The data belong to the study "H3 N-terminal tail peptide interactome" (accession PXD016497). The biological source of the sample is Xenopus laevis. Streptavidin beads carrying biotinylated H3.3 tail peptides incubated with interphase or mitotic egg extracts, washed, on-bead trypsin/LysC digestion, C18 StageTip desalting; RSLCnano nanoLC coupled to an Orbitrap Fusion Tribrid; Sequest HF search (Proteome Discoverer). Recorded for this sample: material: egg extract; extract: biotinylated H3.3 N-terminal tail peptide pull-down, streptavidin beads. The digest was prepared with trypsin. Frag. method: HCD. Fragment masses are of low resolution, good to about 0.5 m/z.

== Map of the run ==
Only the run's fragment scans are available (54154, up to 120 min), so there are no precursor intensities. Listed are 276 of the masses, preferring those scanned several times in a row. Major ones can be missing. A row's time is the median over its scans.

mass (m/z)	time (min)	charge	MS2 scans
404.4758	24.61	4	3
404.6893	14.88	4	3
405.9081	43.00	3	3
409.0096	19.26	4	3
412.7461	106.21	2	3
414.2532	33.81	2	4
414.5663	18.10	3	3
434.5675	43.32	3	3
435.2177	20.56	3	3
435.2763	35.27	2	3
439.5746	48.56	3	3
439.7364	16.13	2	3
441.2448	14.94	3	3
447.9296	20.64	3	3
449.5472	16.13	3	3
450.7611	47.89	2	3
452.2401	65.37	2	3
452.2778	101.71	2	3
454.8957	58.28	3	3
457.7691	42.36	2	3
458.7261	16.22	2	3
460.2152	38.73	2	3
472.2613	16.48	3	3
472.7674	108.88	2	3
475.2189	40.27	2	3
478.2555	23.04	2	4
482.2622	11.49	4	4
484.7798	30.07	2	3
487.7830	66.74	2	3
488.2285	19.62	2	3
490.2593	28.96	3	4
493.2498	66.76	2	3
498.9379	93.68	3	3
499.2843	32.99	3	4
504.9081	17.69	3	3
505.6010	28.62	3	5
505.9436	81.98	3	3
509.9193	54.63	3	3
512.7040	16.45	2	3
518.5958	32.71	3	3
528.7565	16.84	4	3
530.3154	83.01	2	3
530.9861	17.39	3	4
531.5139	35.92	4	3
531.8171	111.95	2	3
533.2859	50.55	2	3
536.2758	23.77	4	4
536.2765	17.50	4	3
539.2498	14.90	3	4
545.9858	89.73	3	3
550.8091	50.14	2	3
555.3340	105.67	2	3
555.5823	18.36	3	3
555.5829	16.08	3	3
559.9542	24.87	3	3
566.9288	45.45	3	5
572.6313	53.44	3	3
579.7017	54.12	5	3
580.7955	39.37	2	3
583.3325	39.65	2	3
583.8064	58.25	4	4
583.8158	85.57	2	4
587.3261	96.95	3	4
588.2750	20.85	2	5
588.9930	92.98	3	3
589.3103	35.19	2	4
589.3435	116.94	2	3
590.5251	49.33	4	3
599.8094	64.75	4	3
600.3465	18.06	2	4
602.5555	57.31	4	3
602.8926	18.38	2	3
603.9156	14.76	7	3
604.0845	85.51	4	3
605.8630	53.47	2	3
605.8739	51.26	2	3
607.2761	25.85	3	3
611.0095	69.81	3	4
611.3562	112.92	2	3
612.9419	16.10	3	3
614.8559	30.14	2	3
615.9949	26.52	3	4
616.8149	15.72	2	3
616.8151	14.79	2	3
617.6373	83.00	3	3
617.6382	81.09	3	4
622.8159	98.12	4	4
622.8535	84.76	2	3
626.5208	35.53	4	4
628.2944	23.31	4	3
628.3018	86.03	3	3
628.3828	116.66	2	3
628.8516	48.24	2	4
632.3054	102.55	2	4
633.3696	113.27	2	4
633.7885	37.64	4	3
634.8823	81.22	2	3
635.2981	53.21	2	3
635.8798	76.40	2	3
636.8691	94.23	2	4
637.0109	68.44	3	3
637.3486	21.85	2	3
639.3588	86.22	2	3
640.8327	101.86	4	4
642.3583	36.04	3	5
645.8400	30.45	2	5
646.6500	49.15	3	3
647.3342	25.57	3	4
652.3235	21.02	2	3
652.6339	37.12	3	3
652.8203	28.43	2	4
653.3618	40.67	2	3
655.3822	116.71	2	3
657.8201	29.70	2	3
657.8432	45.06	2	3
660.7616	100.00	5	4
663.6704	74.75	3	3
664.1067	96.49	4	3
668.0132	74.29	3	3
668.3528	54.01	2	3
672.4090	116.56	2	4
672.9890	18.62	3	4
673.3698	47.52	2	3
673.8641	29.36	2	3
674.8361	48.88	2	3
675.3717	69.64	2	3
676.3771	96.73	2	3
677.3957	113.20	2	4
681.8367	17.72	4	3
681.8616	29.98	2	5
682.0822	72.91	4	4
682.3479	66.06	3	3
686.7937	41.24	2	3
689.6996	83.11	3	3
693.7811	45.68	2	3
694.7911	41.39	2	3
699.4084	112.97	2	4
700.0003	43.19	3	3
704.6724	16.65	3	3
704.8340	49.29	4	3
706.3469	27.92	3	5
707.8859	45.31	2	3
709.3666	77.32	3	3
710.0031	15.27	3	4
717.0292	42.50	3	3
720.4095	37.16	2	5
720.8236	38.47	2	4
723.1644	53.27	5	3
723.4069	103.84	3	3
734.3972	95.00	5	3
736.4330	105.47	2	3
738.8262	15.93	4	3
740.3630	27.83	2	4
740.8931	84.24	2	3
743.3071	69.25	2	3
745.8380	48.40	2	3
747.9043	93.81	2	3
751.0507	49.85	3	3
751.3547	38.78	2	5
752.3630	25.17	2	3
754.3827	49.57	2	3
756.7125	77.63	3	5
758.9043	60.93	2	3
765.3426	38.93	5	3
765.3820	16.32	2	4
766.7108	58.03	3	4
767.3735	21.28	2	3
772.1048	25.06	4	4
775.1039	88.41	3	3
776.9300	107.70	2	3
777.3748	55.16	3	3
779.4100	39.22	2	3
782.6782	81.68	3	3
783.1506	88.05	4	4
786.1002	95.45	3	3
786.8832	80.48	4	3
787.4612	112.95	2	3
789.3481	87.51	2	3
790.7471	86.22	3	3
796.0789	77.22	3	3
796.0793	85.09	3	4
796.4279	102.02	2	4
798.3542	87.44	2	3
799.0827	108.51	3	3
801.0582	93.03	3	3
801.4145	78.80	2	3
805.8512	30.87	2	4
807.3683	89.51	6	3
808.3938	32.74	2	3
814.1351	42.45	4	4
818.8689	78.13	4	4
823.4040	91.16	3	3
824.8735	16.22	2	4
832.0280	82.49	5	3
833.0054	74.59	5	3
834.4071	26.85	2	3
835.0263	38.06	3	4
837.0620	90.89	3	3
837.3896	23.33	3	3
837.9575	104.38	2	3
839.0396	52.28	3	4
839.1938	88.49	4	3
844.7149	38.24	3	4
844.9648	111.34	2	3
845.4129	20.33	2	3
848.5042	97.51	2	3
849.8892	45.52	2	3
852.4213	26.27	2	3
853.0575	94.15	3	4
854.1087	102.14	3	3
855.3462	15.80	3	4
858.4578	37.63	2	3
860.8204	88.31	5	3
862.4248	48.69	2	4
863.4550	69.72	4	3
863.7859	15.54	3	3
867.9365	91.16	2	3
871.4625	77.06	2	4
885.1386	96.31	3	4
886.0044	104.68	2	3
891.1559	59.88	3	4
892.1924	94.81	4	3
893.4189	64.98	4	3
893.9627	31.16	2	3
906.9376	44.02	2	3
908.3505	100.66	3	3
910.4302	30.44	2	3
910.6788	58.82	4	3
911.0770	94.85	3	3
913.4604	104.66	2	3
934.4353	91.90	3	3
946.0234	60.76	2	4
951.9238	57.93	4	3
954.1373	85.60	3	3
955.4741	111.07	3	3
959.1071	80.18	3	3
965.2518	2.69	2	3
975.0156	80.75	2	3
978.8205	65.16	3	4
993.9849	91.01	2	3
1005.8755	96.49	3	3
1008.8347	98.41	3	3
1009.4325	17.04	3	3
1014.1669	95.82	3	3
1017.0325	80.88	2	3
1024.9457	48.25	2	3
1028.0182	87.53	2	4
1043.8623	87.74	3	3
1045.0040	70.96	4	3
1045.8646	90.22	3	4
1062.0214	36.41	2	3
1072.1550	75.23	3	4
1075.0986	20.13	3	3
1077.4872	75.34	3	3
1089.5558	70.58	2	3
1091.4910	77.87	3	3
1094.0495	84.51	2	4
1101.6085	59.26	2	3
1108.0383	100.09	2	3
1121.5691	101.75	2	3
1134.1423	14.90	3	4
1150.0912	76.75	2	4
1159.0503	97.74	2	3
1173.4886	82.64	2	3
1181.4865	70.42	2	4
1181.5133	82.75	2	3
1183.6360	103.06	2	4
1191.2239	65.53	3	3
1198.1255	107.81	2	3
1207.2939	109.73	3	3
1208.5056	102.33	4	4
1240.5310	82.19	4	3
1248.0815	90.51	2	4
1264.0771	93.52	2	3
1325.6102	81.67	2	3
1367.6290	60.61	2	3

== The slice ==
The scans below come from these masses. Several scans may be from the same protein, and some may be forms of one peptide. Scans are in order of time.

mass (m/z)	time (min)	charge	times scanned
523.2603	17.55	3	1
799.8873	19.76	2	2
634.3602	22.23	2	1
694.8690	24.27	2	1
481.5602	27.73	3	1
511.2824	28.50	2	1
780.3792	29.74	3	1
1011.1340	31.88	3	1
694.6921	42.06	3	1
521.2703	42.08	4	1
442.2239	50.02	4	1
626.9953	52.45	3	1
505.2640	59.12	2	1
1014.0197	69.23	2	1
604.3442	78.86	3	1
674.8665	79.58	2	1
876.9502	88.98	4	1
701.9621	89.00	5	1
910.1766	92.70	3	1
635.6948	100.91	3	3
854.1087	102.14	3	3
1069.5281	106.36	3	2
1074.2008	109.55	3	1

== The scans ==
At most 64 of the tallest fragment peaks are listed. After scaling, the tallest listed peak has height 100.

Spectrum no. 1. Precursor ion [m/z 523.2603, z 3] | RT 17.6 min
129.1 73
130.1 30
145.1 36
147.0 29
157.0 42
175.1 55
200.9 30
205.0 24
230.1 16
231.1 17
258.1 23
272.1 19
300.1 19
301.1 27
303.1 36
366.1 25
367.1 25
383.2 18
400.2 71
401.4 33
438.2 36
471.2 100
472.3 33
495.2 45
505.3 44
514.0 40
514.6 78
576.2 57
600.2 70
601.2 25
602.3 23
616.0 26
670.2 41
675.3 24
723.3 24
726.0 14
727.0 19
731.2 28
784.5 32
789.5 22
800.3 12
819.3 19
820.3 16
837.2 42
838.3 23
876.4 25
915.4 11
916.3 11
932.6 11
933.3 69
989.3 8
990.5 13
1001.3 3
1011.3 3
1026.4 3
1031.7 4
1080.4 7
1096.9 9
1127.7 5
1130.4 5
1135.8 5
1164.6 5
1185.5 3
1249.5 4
Leading candidate: TQAHTLANMEAPQR
Est. probability: 99%
From: MGC131089 protein (myef2.L, Q32NK0)
Matched peaks: y1 +R = 175.1, y2 +Q = 303.1, y3 +P = 400.2, y3++ = 200.9, y4 +A = 471.2, y5 +E = 600.2, y6 +M = 731.2, y6++ = 366.1, y8 +AN = 916.3, y10 +TL = 1130.4, y12++ +AH = 670.2, b2 +TQ = 230.1, b3 +A = 301.1, b4 +H = 438.2, b7 +TLA = 723.3, b8 +N = 837.2, y1-H2O = 157.0, y3-NH3 = 383.2, y9-H2O = 1011.3, y11-H2O = 1249.5, b8-H2O = 819.3, b10-NH3 = 1080.4, y4 iso1 = 472.3, y5 iso1 = 601.2, b8 iso1 = 838.3

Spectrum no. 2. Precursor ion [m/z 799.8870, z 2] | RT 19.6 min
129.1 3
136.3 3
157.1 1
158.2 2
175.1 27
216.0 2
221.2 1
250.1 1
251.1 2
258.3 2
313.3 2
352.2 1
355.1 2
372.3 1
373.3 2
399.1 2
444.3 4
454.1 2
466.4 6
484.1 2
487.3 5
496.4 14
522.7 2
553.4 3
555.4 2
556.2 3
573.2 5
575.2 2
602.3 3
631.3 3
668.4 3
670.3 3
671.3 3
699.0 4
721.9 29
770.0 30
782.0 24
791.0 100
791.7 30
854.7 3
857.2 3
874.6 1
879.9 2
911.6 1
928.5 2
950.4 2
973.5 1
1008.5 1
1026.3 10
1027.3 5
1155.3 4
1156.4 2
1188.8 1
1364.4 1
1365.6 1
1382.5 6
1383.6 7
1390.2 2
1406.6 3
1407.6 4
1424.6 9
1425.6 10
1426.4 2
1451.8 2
Leading candidate: TNYNDRFDEIRR
Est. probability: 99%
From: 60S ribosomal protein L7a (XELAEV_18041589mg, A0A974C2F2)
Matched peaks: y1 +R = 175.1, y3 +IR = 444.3, y4 +E = 573.2, y7++ +RFD = 496.4, y10 +YND = 1383.6, b2 +TN = 216.0, b8 = 1026.3, b9 +E = 1155.3, b11 +IR = 1424.6, y4-NH3 = 556.2, y5-H2O = 670.3, y5-NH3 = 671.3, y7-H2O++ = 487.3, b11-H2O = 1406.6, b11-NH3 = 1407.6, precursor-H2O++ = 791.0, precursor-NH3++ = 791.7, b8 iso1 = 1027.3, b9 iso1 = 1156.4

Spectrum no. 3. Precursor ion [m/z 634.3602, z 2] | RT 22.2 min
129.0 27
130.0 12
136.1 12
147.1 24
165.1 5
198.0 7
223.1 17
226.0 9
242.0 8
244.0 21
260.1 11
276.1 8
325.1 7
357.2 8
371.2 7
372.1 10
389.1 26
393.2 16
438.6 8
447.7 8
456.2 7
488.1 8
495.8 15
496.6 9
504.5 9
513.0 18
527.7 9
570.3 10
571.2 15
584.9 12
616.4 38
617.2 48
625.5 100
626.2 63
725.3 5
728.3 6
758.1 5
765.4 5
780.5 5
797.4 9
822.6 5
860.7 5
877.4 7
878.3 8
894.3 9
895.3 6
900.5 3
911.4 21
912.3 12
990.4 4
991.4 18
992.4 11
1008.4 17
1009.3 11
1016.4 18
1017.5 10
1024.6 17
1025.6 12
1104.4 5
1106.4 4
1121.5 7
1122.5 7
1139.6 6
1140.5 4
Leading candidate: QDLNGRPLNIK
Est. probability: 99%
From: MGC131089 protein (myef2.L, Q32NK0)
Matched peaks: y1 +K = 147.1, y2 +I = 260.1, y6++ = 371.2, y7 +G = 797.4, y8 +N = 911.4, y8++ = 456.2, y9 +L = 1024.6, y10 +D = 1139.6, y10++ = 570.3, b2 +QD = 244.0, b8 = 894.3, b9 +N = 1008.4, y1-H2O = 129.0, y2-H2O = 242.0, y7-NH3 = 780.5, b2-H2O = 226.0, b8-NH3 = 877.4, b9-H2O = 990.4, b9-NH3 = 991.4, b10-NH3 = 1104.4, b3 or y3-NH3 = 357.2, precursor-H2O++ = 625.5, precursor-NH3++ = 626.2, b8 iso1 = 895.3, y8 iso1 = 912.3, b9-NH3 iso1 = 992.4, b9 iso1 = 1009.3, y9 iso1 = 1025.6, y10 iso1 = 1140.5

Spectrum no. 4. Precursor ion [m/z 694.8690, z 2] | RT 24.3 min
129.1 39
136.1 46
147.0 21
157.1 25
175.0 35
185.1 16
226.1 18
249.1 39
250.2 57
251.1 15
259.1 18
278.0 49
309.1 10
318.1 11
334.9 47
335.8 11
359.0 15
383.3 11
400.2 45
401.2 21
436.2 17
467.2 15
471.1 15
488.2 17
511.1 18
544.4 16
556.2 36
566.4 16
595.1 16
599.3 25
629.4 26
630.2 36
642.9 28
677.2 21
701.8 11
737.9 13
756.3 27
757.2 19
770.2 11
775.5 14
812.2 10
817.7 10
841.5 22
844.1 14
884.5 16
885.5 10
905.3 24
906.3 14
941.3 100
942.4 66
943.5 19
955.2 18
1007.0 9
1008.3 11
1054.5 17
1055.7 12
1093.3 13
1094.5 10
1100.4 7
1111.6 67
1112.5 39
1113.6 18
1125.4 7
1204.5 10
Leading candidate: NYGIGQDIQPKR
Est. probability: 99%
From: 60S ribosomal protein L7a (XELAEV_18041589mg, A0A974C2F2)
Matched peaks: y1 +R = 175.0, y3 +PK = 400.2, y6 +DIQ = 756.3, y7 +Q = 884.5, y8 +G = 941.3, y8++ = 471.1, y9 +I = 1054.5, y10 +G = 1111.6, y10++ = 556.2, b2 +NY = 278.0, b3 +G = 334.9, y1-H2O = 157.1, b3-NH3 = 318.1, a2 = 250.2, immonium Y = 136.1, y7 iso1 = 885.5, y8 iso1 = 942.4, y9 iso1 = 1055.7, y10 iso1 = 1112.5

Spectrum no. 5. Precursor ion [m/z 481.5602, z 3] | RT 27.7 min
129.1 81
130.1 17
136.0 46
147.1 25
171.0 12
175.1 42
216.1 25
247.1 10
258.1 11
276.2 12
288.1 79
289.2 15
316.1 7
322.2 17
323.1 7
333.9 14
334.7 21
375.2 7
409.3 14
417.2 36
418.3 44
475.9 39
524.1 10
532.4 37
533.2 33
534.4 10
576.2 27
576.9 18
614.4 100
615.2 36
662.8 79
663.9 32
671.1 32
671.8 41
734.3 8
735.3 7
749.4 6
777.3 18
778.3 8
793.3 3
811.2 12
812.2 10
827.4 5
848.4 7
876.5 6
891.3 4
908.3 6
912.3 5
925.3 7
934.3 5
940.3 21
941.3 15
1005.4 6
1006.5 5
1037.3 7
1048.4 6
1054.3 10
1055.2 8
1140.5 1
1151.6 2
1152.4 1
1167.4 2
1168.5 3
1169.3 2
Against scan 2, this peptide measures about 156.10 Da lighter. Shared peaks include scan 2's b2 and y1. Shifted by that mass, divided by the ion's charge: that scan's y3 to 288.1 (y2 here), y4 to 417.2 (y3 here), y7++ to 418.3 (y6++ here).
Leading candidate: TNYNDRFDEIR
Est. probability: 99%
From: 60S ribosomal protein L7a (XELAEV_18041589mg, A0A974C2F2)
Matched peaks: y1 +R = 175.1, y2 +I = 288.1, y3 +E = 417.2, y6++ +RFD = 418.3, y8++ +ND = 533.2, y9++ +Y = 614.4, y10++ +N = 671.8, b2 +TN = 216.1, b4++ +YN = 247.1, y6-H2O++ = 409.3, immonium Y = 136.0

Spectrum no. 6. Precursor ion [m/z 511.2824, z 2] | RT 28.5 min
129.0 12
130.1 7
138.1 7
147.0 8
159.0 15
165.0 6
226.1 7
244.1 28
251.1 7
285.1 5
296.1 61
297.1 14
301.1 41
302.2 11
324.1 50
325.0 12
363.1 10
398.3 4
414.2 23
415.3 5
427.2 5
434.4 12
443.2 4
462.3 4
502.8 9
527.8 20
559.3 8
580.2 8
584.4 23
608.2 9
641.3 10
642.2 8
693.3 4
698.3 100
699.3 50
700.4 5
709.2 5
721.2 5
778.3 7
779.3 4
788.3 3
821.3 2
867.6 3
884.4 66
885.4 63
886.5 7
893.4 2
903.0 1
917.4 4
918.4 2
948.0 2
Leading candidate: HWGGGILGPK
Est. probability: 99%
From: 60S ribosomal protein L7a (XELAEV_18041589mg, A0A974C2F2)
Matched peaks: y1 +K = 147.0, y2 +P = 244.1, y3 +G = 301.1, y4 +L = 414.2, y6 +GI = 584.4, y7 +G = 641.3, y8 +G = 698.3, y9 +W = 884.4, b2 +HW = 324.1, b6 = 608.2, b7 +L = 721.2, b8 +G = 778.3, y1-H2O = 129.0, y2-H2O = 226.1, b3-H2O = 363.1, a2 = 296.1, a6 = 580.2, a7 = 693.3, immonium W = 159.0, y4 iso1 = 415.3, y8 iso1 = 699.3, b8 iso1 = 779.3

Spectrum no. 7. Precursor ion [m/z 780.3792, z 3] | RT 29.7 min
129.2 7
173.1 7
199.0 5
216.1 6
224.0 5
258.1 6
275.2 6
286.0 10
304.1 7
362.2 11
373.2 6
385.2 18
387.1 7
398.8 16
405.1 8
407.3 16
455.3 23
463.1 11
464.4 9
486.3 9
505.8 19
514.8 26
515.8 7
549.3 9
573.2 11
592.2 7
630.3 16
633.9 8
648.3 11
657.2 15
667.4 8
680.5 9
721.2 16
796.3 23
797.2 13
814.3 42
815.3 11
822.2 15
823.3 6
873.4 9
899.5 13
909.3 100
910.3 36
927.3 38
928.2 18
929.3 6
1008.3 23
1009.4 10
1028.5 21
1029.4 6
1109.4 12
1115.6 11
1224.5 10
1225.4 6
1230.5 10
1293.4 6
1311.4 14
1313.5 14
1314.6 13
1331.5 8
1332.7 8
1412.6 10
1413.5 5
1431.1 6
Leading candidate: REVTSGPSLTSDTVSTEETSQK
Est. probability: 99%
From: MICOS complex subunit (apoo.L, Q6NUG2)
Matched peaks: y2 +QK = 275.2, y3 +S = 362.2, y4 +T = 463.1, y5 +E = 592.2, y6 +E = 721.2, y7 +T = 822.2, y8 +S = 909.3, y9 +V = 1008.3, y10 +T = 1109.4, y11 +D = 1224.5, y12 +S = 1311.4, y13 +T = 1412.6, b2 +RE = 286.0, b3 +V = 385.2, b4 +T = 486.3, b5 +S = 573.2, b6 +G = 630.3, b8 +PS = 814.3, b9++ +L = 464.4, b10 +T = 1028.5, b10++ = 514.8, b11 +S = 1115.6, b12 +D = 1230.5, b13 +T = 1331.5, y12-H2O = 1293.4, b8-H2O = 796.3, b11-H2O++ = 549.3, b13-H2O = 1313.5, b13-H2O++ = 657.2, y8++ or b9-H2O++ = 455.3, y18++ or b9 = 927.3, b8-H2O iso1 = 797.2, b8 iso1 = 815.3, y7 iso1 = 823.3, y8 iso1 = 910.3, y9 iso1 = 1009.4, b10 iso1 = 1029.4, y11 iso1 = 1225.4, b13-H2O iso1 = 1314.6, y13 iso1 = 1413.5

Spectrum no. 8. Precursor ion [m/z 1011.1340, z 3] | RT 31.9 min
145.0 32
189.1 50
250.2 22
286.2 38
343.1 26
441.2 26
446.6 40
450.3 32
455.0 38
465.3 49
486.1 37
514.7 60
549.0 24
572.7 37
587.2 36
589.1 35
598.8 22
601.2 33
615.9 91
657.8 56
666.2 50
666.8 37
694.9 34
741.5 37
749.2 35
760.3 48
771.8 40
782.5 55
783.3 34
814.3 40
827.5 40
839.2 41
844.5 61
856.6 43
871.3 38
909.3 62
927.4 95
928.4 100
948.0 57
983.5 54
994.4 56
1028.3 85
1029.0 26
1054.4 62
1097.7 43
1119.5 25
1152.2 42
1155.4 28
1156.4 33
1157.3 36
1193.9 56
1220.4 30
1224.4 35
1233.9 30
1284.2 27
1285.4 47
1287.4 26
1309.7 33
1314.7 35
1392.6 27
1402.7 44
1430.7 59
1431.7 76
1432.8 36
Compared with scan 7, this peptide measures about 692.26 Da heavier. The peaks in common include that scan's b2, b4, b8, b10 and b10++. Shifted by that mass: that scan's y3 to 1054.4 (y11 here), y4 to 1155.4 (y12 here).
Leading candidate: REVTSGPSLTSDTVSTEETSQKGSTSEGSS
Est. probability: 90%
From: MICOS complex subunit (apoo.L, Q6NUG2)
Matched peaks: y3 +GSS = 250.2, y9 = 839.2, y11 +SQ = 1054.4, y12 +T = 1155.4, b2 +RE = 286.2, b4 +VT = 486.1, b8 = 814.3, b9 +L = 927.4, b10 +T = 1028.3, b10++ = 514.7, b12++ +SD = 615.9, b14 +TV = 1430.7, b27+++ = 928.4, y6-H2O = 549.0

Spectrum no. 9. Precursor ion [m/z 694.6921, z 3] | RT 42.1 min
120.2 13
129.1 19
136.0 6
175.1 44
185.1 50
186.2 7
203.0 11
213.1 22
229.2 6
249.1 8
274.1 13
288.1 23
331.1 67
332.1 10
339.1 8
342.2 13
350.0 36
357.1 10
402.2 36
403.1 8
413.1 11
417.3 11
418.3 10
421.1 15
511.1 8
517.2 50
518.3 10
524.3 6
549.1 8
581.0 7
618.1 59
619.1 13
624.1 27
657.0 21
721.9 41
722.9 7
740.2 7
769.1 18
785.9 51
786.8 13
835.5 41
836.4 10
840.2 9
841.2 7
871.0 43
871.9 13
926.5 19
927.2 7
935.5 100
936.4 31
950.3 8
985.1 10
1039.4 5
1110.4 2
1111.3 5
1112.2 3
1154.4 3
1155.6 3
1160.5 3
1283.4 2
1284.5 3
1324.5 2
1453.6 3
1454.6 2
Compared with scan 5, the neutral mass is about 639.40 Da heavier. Recurring here: scan 5's y1, y2 and y3.
Leading candidate: LVEAVKTNYNDRFDEIR
Est. probability: 99%
From: 60S ribosomal protein L7a (XELAEV_18041589mg, A0A974C2F2)
Matched peaks: y1 +R = 175.1, y2 +I = 288.1, y3 +E = 417.3, y7 = 950.3, y11++ = 721.9, y12++ +K = 785.9, y14++ +AV = 871.0, y14+++ = 581.0, y15++ +E = 935.5, y16++ +V = 985.1, y16+++ = 657.0, b2 +LV = 213.1, b3 +E = 342.2, b4 +A = 413.1, y10-NH3 = 1324.5, y15-H2O++ = 926.5, a2 = 185.1, y15+++ or b11++ = 624.1, y6 or y13++ = 835.5, immonium F = 120.2, immonium Y = 136.0

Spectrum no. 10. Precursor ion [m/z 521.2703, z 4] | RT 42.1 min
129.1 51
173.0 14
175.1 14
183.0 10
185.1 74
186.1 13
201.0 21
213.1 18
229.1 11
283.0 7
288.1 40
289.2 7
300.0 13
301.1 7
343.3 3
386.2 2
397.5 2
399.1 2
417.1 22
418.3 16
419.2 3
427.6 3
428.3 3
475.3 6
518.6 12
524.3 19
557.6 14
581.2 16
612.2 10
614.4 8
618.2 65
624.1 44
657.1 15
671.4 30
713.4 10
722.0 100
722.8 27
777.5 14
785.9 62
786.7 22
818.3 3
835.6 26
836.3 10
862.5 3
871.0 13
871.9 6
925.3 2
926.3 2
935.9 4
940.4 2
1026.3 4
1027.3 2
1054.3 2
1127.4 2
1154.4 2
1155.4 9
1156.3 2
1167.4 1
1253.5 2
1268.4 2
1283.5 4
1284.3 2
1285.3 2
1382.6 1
Same neutral mass as scan 9, in a different charge state and at about the same time. The peaks in common include scan 9's y2, y3, y11++, y12++, y14++, y14+++, y15++ and y16+++.
Leading candidate: LVEAVKTNYNDRFDEIR
Est. probability: 99%
From: 60S ribosomal protein L7a (XELAEV_18041589mg, A0A974C2F2)
Matched peaks: y1 +R = 175.1, y2 +I = 288.1, y3 +E = 417.1, y9++ = 614.4, y10++ +N = 671.4, y11++ +T = 722.0, y12++ +K = 785.9, y14++ +AV = 871.0, y14+++ = 581.2, y15++ +E = 935.9, y16+++ +V = 657.1, b2 +LV = 213.1, b8++ = 428.3, y3-H2O = 399.1, y6-NH3 = 818.3, a2 = 185.1, y13+++ or b10-H2O++ = 557.6, y15+++ or b11++ = 624.1, y6 or y13++ = 835.6

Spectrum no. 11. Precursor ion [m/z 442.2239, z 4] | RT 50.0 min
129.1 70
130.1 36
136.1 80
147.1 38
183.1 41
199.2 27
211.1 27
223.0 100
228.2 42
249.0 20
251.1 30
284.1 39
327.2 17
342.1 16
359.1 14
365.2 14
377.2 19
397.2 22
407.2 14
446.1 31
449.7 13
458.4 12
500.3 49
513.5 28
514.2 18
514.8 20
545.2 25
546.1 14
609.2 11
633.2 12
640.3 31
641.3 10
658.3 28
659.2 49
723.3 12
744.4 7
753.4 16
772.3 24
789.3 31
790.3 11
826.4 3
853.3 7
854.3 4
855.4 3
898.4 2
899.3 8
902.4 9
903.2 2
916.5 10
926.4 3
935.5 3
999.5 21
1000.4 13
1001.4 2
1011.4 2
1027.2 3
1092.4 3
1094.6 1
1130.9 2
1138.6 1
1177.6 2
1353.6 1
Leading candidate: SYNDELQYLDKIHK
Est. probability: 99%
From: a variant or close relative of RNA-splicing ligase RtcB homolog (rtcb.L, Q05AW6)
Matched peaks: y1 +K = 147.1, y2 +H = 284.1, y3 +I = 397.2, y3++ = 199.2, y5 +DK = 640.3, y6 +L = 753.4, y6++ = 377.2, y7 +Y = 916.5, b2 +SY = 251.1, b3 +N = 365.2, b3++ = 183.1, b5 +DE = 609.2, y1-H2O = 129.1, y7-H2O = 898.4, a2 = 223.0, immonium Y = 136.1, y5 iso1 = 641.3

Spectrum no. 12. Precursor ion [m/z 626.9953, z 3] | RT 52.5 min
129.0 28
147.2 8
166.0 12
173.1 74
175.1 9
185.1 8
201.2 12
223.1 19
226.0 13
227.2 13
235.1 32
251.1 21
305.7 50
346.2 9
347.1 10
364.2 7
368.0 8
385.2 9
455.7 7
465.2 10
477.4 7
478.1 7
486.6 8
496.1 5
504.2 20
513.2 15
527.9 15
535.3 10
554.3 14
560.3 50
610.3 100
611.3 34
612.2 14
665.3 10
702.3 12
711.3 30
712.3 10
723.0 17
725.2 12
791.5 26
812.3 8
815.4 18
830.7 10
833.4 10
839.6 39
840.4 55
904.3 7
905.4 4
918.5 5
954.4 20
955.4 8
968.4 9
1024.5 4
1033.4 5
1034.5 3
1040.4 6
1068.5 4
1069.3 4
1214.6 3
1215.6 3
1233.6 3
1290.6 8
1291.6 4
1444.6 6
Leading candidate: SLPHDDFIDKTPQLPR
Est. probability: 99%
From: MGC131089 protein (myef2.L, Q32NK0)
Matched peaks: y1 +R = 175.1, y3 +LP = 385.2, y4 +Q = 513.2, y5 +P = 610.3, y5++ = 305.7, y6 +T = 711.3, y8 +DK = 954.4, y8++ = 478.1, y10 +FI = 1214.6, y12 +DD = 1444.6, y12++ = 723.0, y13++ +H = 791.5, y13+++ = 527.9, y14++ +P = 840.4, y14+++ = 560.3, b2 +SL = 201.2, b7 = 812.3, b9 +ID = 1040.4, a2 = 173.1, b6 or y11++ = 665.3, y5 iso1 = 611.3, y6 iso1 = 712.3, y8 iso1 = 955.4

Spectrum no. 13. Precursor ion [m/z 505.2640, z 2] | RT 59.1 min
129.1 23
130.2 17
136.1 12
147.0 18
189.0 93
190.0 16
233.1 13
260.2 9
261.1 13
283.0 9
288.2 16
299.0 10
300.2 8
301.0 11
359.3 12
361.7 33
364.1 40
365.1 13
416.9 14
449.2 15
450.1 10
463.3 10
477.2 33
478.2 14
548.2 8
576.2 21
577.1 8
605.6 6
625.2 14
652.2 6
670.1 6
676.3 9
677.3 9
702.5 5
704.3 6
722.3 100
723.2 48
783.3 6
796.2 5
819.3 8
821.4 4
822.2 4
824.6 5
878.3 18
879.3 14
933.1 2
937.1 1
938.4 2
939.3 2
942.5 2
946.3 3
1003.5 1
Leading candidate: MGVPYCIVK
Est. probability: 99%
From: 60S ribosomal protein L7a (XELAEV_18041589mg, A0A974C2F2)
Matched peaks: y1 +K = 147.0, y3 +IV = 359.3, y5 +YC = 625.2, y6 +P = 722.3, y6++ = 361.7, y7 +V = 821.4, y8 +G = 878.3, b2 +MG = 189.0, b3 +V = 288.2, b5 +PY = 548.2, y1-H2O = 129.1, y6-H2O = 704.3, a3 = 260.2, immonium Y = 136.1, y6 iso1 = 723.2

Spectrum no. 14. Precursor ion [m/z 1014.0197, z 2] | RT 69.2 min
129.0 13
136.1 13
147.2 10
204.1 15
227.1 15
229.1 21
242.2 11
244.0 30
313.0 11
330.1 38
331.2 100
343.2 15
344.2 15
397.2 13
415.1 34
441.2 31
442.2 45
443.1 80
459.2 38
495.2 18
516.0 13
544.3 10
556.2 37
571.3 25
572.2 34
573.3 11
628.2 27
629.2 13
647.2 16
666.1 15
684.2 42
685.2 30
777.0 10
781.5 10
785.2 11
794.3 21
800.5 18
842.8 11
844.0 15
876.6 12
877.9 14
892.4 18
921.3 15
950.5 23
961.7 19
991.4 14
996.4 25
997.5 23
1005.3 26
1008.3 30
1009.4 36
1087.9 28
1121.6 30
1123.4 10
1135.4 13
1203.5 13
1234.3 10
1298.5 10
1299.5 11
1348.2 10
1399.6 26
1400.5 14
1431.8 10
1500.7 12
Leading candidate: DKVGEVTYVELFKDAEGK
Est. probability: 99%
From: MGC131089 protein (myef2.L, Q32NK0)
Matched peaks: y1 +K = 147.2, y2 +G = 204.1, y6 = 647.2, y7 +F = 794.3, y10 +VEL = 1135.4, y11 +Y = 1298.5, y12 +T = 1399.6, y15++ +GEV = 842.8, b2 +DK = 244.0, b3 +V = 343.2, b6 +GEV = 628.2, b8 +TY = 892.4, b9 +V = 991.4, y1-H2O = 129.0, b2-NH3 = 227.1, immonium Y = 136.1, b6 iso1 = 629.2, y12 iso1 = 1400.5

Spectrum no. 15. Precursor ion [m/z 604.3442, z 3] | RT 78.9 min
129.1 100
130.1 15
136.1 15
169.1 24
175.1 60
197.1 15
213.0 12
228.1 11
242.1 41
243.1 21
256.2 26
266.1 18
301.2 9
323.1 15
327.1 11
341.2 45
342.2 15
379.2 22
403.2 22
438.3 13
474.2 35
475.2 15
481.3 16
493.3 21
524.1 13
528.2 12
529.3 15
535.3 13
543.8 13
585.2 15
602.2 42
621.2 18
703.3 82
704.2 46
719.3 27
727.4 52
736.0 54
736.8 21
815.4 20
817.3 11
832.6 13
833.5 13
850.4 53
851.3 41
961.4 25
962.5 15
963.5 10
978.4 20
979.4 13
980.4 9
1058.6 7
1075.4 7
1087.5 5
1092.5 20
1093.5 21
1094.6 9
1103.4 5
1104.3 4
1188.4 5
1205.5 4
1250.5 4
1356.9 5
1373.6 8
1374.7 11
Leading candidate: LKVPPAINQFTQALDR
Est. probability: 99%
From: 60S ribosomal protein L7a (XELAEV_18041589mg, A0A974C2F2)
Matched peaks: y1 +R = 175.1, y3 +LD = 403.2, y4 +A = 474.2, y5 +Q = 602.2, y6 +T = 703.3, y7 +F = 850.4, y8 +Q = 978.4, y9 +N = 1092.5, y10 +I = 1205.5, y12 +PA = 1373.6, y13++ +P = 736.0, b2 +LK = 242.1, b3 +V = 341.2, b4 +P = 438.3, b5 +P = 535.3, b7 +AI = 719.3, y5-NH3 = 585.2, y9-NH3 = 1075.4, b3-H2O = 323.1, b8-H2O = 815.4, b9 or y8-NH3 = 961.4, y4 iso1 = 475.2, y6 iso1 = 704.2, y8 iso1 = 979.4

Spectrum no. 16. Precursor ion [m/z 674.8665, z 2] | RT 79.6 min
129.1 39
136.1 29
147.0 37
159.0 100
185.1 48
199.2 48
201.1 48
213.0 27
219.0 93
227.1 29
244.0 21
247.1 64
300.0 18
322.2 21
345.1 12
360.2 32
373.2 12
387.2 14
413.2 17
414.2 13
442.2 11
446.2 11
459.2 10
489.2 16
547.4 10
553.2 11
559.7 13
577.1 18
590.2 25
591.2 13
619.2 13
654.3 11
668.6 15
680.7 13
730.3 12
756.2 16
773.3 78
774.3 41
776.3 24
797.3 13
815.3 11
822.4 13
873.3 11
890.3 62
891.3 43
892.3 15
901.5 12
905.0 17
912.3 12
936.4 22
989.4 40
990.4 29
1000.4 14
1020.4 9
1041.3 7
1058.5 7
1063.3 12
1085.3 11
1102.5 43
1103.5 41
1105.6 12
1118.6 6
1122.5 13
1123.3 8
Leading candidate: FVLVNWTGEGVK
Est. probability: 99%
From: Drebrin-like protein A (dbnl-a, Q7ZXQ9)
Matched peaks: y1 +K = 147.0, y5 = 489.2, y6 +T = 590.2, y7 +W = 776.3, y8 +N = 890.3, y9 +V = 989.4, y10 +L = 1102.5, b2 +FV = 247.1, b3 +L = 360.2, b4 +V = 459.2, y1-H2O = 129.1, y8-NH3 = 873.3, a2 = 219.0, immonium W = 159.0, y8 iso1 = 891.3, y9 iso1 = 990.4

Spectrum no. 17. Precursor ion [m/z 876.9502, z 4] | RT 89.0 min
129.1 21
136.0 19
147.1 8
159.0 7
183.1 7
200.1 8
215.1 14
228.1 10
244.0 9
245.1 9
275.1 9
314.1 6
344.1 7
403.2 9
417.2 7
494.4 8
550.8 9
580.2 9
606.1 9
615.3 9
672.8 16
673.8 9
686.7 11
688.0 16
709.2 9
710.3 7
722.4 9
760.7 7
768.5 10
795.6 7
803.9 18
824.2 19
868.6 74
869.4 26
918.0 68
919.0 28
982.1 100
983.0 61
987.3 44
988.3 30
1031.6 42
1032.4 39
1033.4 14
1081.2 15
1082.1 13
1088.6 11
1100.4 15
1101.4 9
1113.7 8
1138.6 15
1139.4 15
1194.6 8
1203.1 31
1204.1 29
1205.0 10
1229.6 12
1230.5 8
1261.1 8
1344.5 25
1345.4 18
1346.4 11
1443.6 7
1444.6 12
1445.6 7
Leading candidate: RGLPQLGTLGAGNHYAEVQVVDEIYDEYAAKK
Est. probability: 99%
From: RNA-splicing ligase RtcB homolog (rtcb.L, Q05AW6)
Matched peaks: y1 +K = 147.1, y2 +K = 275.1, y4 +AA = 417.2, y5 +Y = 580.2, y6 +E = 709.2, y7 +D = 824.2, y8 +Y = 987.3, y8++ = 494.4, y9 +I = 1100.4, y9++ = 550.8, y10 +E = 1229.6, y10++ = 615.3, y11 +D = 1344.5, y11++ = 672.8, y12 +V = 1443.6, b14++ = 686.7, b15++ +Y = 768.5, b16++ +A = 803.9, b17++ +E = 868.6, b18++ +V = 918.0, b19++ +Q = 982.1, b20++ +V = 1031.6, b20+++ = 688.0, b21++ +V = 1081.2, b22++ +D = 1138.6, b23++ +E = 1203.1, b7 or y12++ = 722.4, immonium Y = 136.0, y8 iso1 = 988.3, y9 iso1 = 1101.4, y10 iso1 = 1230.5, y11 iso1 = 1345.4

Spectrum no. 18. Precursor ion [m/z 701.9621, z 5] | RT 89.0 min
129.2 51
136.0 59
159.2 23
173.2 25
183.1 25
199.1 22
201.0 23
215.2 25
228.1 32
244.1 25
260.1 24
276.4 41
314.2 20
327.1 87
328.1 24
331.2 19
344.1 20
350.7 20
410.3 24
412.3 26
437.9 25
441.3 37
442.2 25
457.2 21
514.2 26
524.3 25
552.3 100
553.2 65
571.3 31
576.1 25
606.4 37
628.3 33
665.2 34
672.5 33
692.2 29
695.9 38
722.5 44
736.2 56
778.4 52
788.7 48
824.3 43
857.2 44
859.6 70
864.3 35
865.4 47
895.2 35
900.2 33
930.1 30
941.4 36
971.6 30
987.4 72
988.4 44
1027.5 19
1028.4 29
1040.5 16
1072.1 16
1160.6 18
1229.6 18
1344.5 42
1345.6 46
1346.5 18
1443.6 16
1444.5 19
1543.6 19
Leading candidate: RGLPQLGTLGAGNHYAEVQVVDEIYDEYAAKK as its M+1 isotope
Est. probability: 90%
From: RNA-splicing ligase RtcB homolog (rtcb.L, Q05AW6)
Matched peaks: y7 = 824.3, y8 +Y = 987.4, y10 +EI = 1229.6, y11 +D = 1344.5, y12 +V = 1443.6, y23+++ = 857.2, b3 +RGL = 327.1, b5 +PQ = 552.3, b6 +L = 665.2, b8++ +GT = 412.3, y6-NH3 = 692.2, b21-H2O++ = 1072.1, y12++ or b7 = 722.5, immonium Y = 136.0, y8 iso1 = 988.4

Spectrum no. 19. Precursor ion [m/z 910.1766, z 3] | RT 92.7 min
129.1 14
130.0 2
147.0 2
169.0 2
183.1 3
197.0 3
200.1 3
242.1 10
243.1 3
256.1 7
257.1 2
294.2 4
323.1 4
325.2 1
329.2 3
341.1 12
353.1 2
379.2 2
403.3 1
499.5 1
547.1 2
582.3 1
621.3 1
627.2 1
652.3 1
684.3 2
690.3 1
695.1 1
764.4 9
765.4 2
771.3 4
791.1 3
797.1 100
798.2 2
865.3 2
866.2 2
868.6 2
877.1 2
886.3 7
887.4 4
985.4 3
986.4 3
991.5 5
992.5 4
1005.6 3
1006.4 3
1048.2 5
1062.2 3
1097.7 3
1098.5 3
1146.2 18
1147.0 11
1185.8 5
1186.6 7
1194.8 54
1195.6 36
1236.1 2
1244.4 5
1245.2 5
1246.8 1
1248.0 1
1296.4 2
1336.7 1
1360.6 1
Relative to scan 15, the neutral mass is about 917.50 Da heavier. Shared peaks include that scan's b2 and b3. Moved by the same mass, divided by the ion's charge: scan 15's y13++ to 1194.8 (y21++ here).
Leading candidate: LKVPPAINQFTQALDRQTATQLFK
Est. probability: 90%
From: 60S ribosomal protein L7a (XELAEV_18041589mg, A0A974C2F2)
Matched peaks: y1 +K = 147.0, y2 +F = 294.2, y17++ = 1005.6, y18++ +I = 1062.2, y20++ +PA = 1146.2, y20+++ = 764.4, y21++ +P = 1194.8, y21+++ = 797.1, y22++ +V = 1244.4, b2 +LK = 242.1, b3 +V = 341.1, y1-H2O = 129.1, b3-H2O = 323.1

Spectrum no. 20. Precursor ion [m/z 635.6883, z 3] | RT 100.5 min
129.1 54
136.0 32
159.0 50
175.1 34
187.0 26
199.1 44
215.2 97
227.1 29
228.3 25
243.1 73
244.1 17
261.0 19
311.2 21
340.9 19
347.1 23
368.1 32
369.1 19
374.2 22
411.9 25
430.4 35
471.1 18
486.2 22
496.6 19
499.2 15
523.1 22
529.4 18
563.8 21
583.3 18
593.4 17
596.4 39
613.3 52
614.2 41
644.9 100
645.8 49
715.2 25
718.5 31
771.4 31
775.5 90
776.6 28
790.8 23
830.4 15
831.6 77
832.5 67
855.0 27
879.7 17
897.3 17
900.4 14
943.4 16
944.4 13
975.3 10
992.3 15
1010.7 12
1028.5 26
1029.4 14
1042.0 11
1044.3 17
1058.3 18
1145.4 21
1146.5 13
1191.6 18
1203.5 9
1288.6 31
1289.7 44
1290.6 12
Leading candidate: LELGGFPYEKDLIAAIR
Est. probability: 99%
From: Migration and invasion enhancer 1 (mien1.S, A5D8L6)
Matched peaks: y1 +R = 175.1, y7 = 771.4, y9 +EK = 1028.5, y10 +Y = 1191.6, y10++ = 596.4, y11 +P = 1288.6, y11++ = 644.9, y12++ +F = 718.5, y14++ +GG = 775.5, b2 +LE = 243.1, a2 = 215.2, immonium Y = 136.0, y9 iso1 = 1029.4

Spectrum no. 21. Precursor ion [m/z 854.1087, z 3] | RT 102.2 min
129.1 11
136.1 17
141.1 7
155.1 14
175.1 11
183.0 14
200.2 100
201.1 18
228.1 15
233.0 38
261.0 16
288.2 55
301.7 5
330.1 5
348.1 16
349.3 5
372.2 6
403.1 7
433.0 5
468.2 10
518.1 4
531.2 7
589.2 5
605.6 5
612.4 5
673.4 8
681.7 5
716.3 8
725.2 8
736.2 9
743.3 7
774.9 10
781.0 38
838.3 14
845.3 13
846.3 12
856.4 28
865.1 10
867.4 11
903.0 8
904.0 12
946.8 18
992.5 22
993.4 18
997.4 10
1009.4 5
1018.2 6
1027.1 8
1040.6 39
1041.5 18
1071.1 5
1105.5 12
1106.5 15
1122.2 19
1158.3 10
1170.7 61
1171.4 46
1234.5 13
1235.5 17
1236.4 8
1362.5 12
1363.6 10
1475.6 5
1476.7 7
Leading candidate: no confident match

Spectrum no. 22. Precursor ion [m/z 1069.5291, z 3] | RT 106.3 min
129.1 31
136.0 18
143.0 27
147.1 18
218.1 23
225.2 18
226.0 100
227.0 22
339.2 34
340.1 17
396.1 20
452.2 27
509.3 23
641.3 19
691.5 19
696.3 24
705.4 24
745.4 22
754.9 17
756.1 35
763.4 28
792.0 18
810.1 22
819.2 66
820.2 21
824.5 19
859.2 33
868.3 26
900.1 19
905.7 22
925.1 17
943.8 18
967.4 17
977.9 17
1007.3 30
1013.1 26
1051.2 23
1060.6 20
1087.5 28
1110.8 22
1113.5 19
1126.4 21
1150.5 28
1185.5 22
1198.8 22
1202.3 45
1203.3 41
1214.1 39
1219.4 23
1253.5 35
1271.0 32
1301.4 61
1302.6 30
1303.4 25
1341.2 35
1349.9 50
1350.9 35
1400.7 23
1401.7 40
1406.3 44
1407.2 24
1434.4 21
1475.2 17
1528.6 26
Leading candidate: GLPQLGTLGAGNHYAEVQVVDDIYDEYAAK
Est. probability: 99%
From: a variant or close relative of RNA-splicing ligase RtcB homolog (rtcb.L, Q05AW6)
Matched peaks: y1 +K = 147.1, y2 +A = 218.1, y4 +YA = 452.2, y6 +DE = 696.3, y7 +Y = 859.2, y9 +DI = 1087.5, y10 +D = 1202.3, y11 +V = 1301.4, y12 +V = 1400.7, y13 +Q = 1528.6, y20++ = 1150.5, y21++ +A = 1185.5, y22++ +G = 1214.1, y23++ +L = 1271.0, y25++ +GT = 1349.9, y25+++ = 900.1, y26++ +L = 1406.3, b4 = 396.1, b5 +L = 509.3, b21++ = 1060.6, y1-H2O = 129.1, b8-NH3 = 763.4, a2 = 143.0, immonium Y = 136.0, y10 iso1 = 1203.3, y11 iso1 = 1302.6

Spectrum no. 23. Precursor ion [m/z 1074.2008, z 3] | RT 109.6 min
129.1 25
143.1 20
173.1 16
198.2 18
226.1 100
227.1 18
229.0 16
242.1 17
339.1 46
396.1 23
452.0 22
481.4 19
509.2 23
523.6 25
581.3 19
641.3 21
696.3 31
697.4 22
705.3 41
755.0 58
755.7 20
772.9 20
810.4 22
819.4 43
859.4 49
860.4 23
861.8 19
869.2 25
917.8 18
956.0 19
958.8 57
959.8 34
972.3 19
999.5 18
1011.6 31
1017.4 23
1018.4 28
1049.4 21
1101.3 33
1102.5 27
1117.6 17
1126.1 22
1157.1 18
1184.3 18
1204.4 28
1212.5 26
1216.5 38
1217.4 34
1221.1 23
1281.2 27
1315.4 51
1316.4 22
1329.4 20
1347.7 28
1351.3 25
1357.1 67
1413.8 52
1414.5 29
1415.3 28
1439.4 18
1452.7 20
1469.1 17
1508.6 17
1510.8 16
Leading candidate: GLPQLGTLGAGNHYAEVQVVDEIYDEYAAK
Est. probability: 90%
From: RNA-splicing ligase RtcB homolog (rtcb.L, Q05AW6)
Matched peaks: y4 = 452.0, y5 +E = 581.3, y6 +D = 696.3, y7 +Y = 859.4, y8 +I = 972.3, y9 +E = 1101.3, y11 +VD = 1315.4, y12 +V = 1414.5, y20++ = 1157.1, y22++ +GA = 1221.1, y25++ +GTL = 1357.1, y28+++ +PQL = 1017.4, b4 = 396.1, b5 +L = 509.2, y25-H2O++ = 1347.7, b9-H2O = 819.4, a2 = 143.1, y10 or b13 = 1216.5, y7 iso1 = 860.4, y9 iso1 = 1102.5, y11 iso1 = 1316.4, y12 iso1 = 1415.3

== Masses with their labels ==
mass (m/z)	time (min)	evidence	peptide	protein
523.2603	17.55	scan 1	TQAHTLANMEAPQR	myef2.L
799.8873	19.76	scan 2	TNYNDRFDEIRR	60S ribosomal protein L7a (A0A974C2F2)
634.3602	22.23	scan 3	QDLNGRPLNIK	myef2.L
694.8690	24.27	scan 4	NYGIGQDIQPKR	60S ribosomal protein L7a (A0A974C2F2)
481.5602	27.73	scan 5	TNYNDRFDEIR	60S ribosomal protein L7a (A0A974C2F2)
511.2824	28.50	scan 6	HWGGGILGPK	60S ribosomal protein L7a (A0A974C2F2)
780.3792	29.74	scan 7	REVTSGPSLTSDTVSTEETSQK	apoo.L
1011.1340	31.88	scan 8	REVTSGPSLTSDTVSTEETSQKGSTSEGSS	apoo.L
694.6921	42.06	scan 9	LVEAVKTNYNDRFDEIR	60S ribosomal protein L7a (A0A974C2F2)
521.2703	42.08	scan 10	LVEAVKTNYNDRFDEIR	60S ribosomal protein L7a (A0A974C2F2)
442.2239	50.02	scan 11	SYNDELQYLDKIHK	a variant or close relative of rtcb.L
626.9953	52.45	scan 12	SLPHDDFIDKTPQLPR	myef2.L
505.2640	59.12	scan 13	MGVPYCIVK	60S ribosomal protein L7a (A0A974C2F2)
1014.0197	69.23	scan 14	DKVGEVTYVELFKDAEGK	myef2.L
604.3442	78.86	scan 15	LKVPPAINQFTQALDR	60S ribosomal protein L7a (A0A974C2F2)
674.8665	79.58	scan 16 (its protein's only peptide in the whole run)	FVLVNWTGEGVK	dbnl-a (rests on one peptide)
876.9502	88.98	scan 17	RGLPQLGTLGAGNHYAEVQVVDEIYDEYAAKK	rtcb.L
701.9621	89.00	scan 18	RGLPQLGTLGAGNHYAEVQVVDEIYDEYAAKK as its M+1 isotope	rtcb.L
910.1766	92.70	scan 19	LKVPPAINQFTQALDRQTATQLFK	60S ribosomal protein L7a (A0A974C2F2)
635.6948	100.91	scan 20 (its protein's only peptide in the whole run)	LELGGFPYEKDLIAAIR	mien1.S (rests on one peptide)
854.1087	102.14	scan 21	unknown	-
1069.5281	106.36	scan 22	GLPQLGTLGAGNHYAEVQVVDDIYDEYAAK	a variant or close relative of rtcb.L
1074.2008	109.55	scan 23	GLPQLGTLGAGNHYAEVQVVDEIYDEYAAK	rtcb.L

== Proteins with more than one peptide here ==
- Scans 1, 3, 12 and 14: 4 peptides of MGC131089 protein (myef2.L, Q32NK0). These scans cover residues 53-66, 151-168, 193-203 and 343-358 of its 673 residues.
- Scans 2, 4, 5, 6, 9, 10, 13, 15 and 19: 8 peptides of 60S ribosomal protein L7a (XELAEV_18041589mg, A0A974C2F2). These scans cover residues 65-76, 101-124, 204-212 and 245-272 of its 293 residues.
- Scans 7 and 8: 2 peptides of MICOS complex subunit (apoo.L, Q6NUG2). These scans cover residues 196-225 of its 225 residues.
- Scans 11, 17, 18, 22 and 23: 4 peptides of RNA-splicing ligase RtcB homolog (rtcb.L, Q05AW6) or of its close relatives.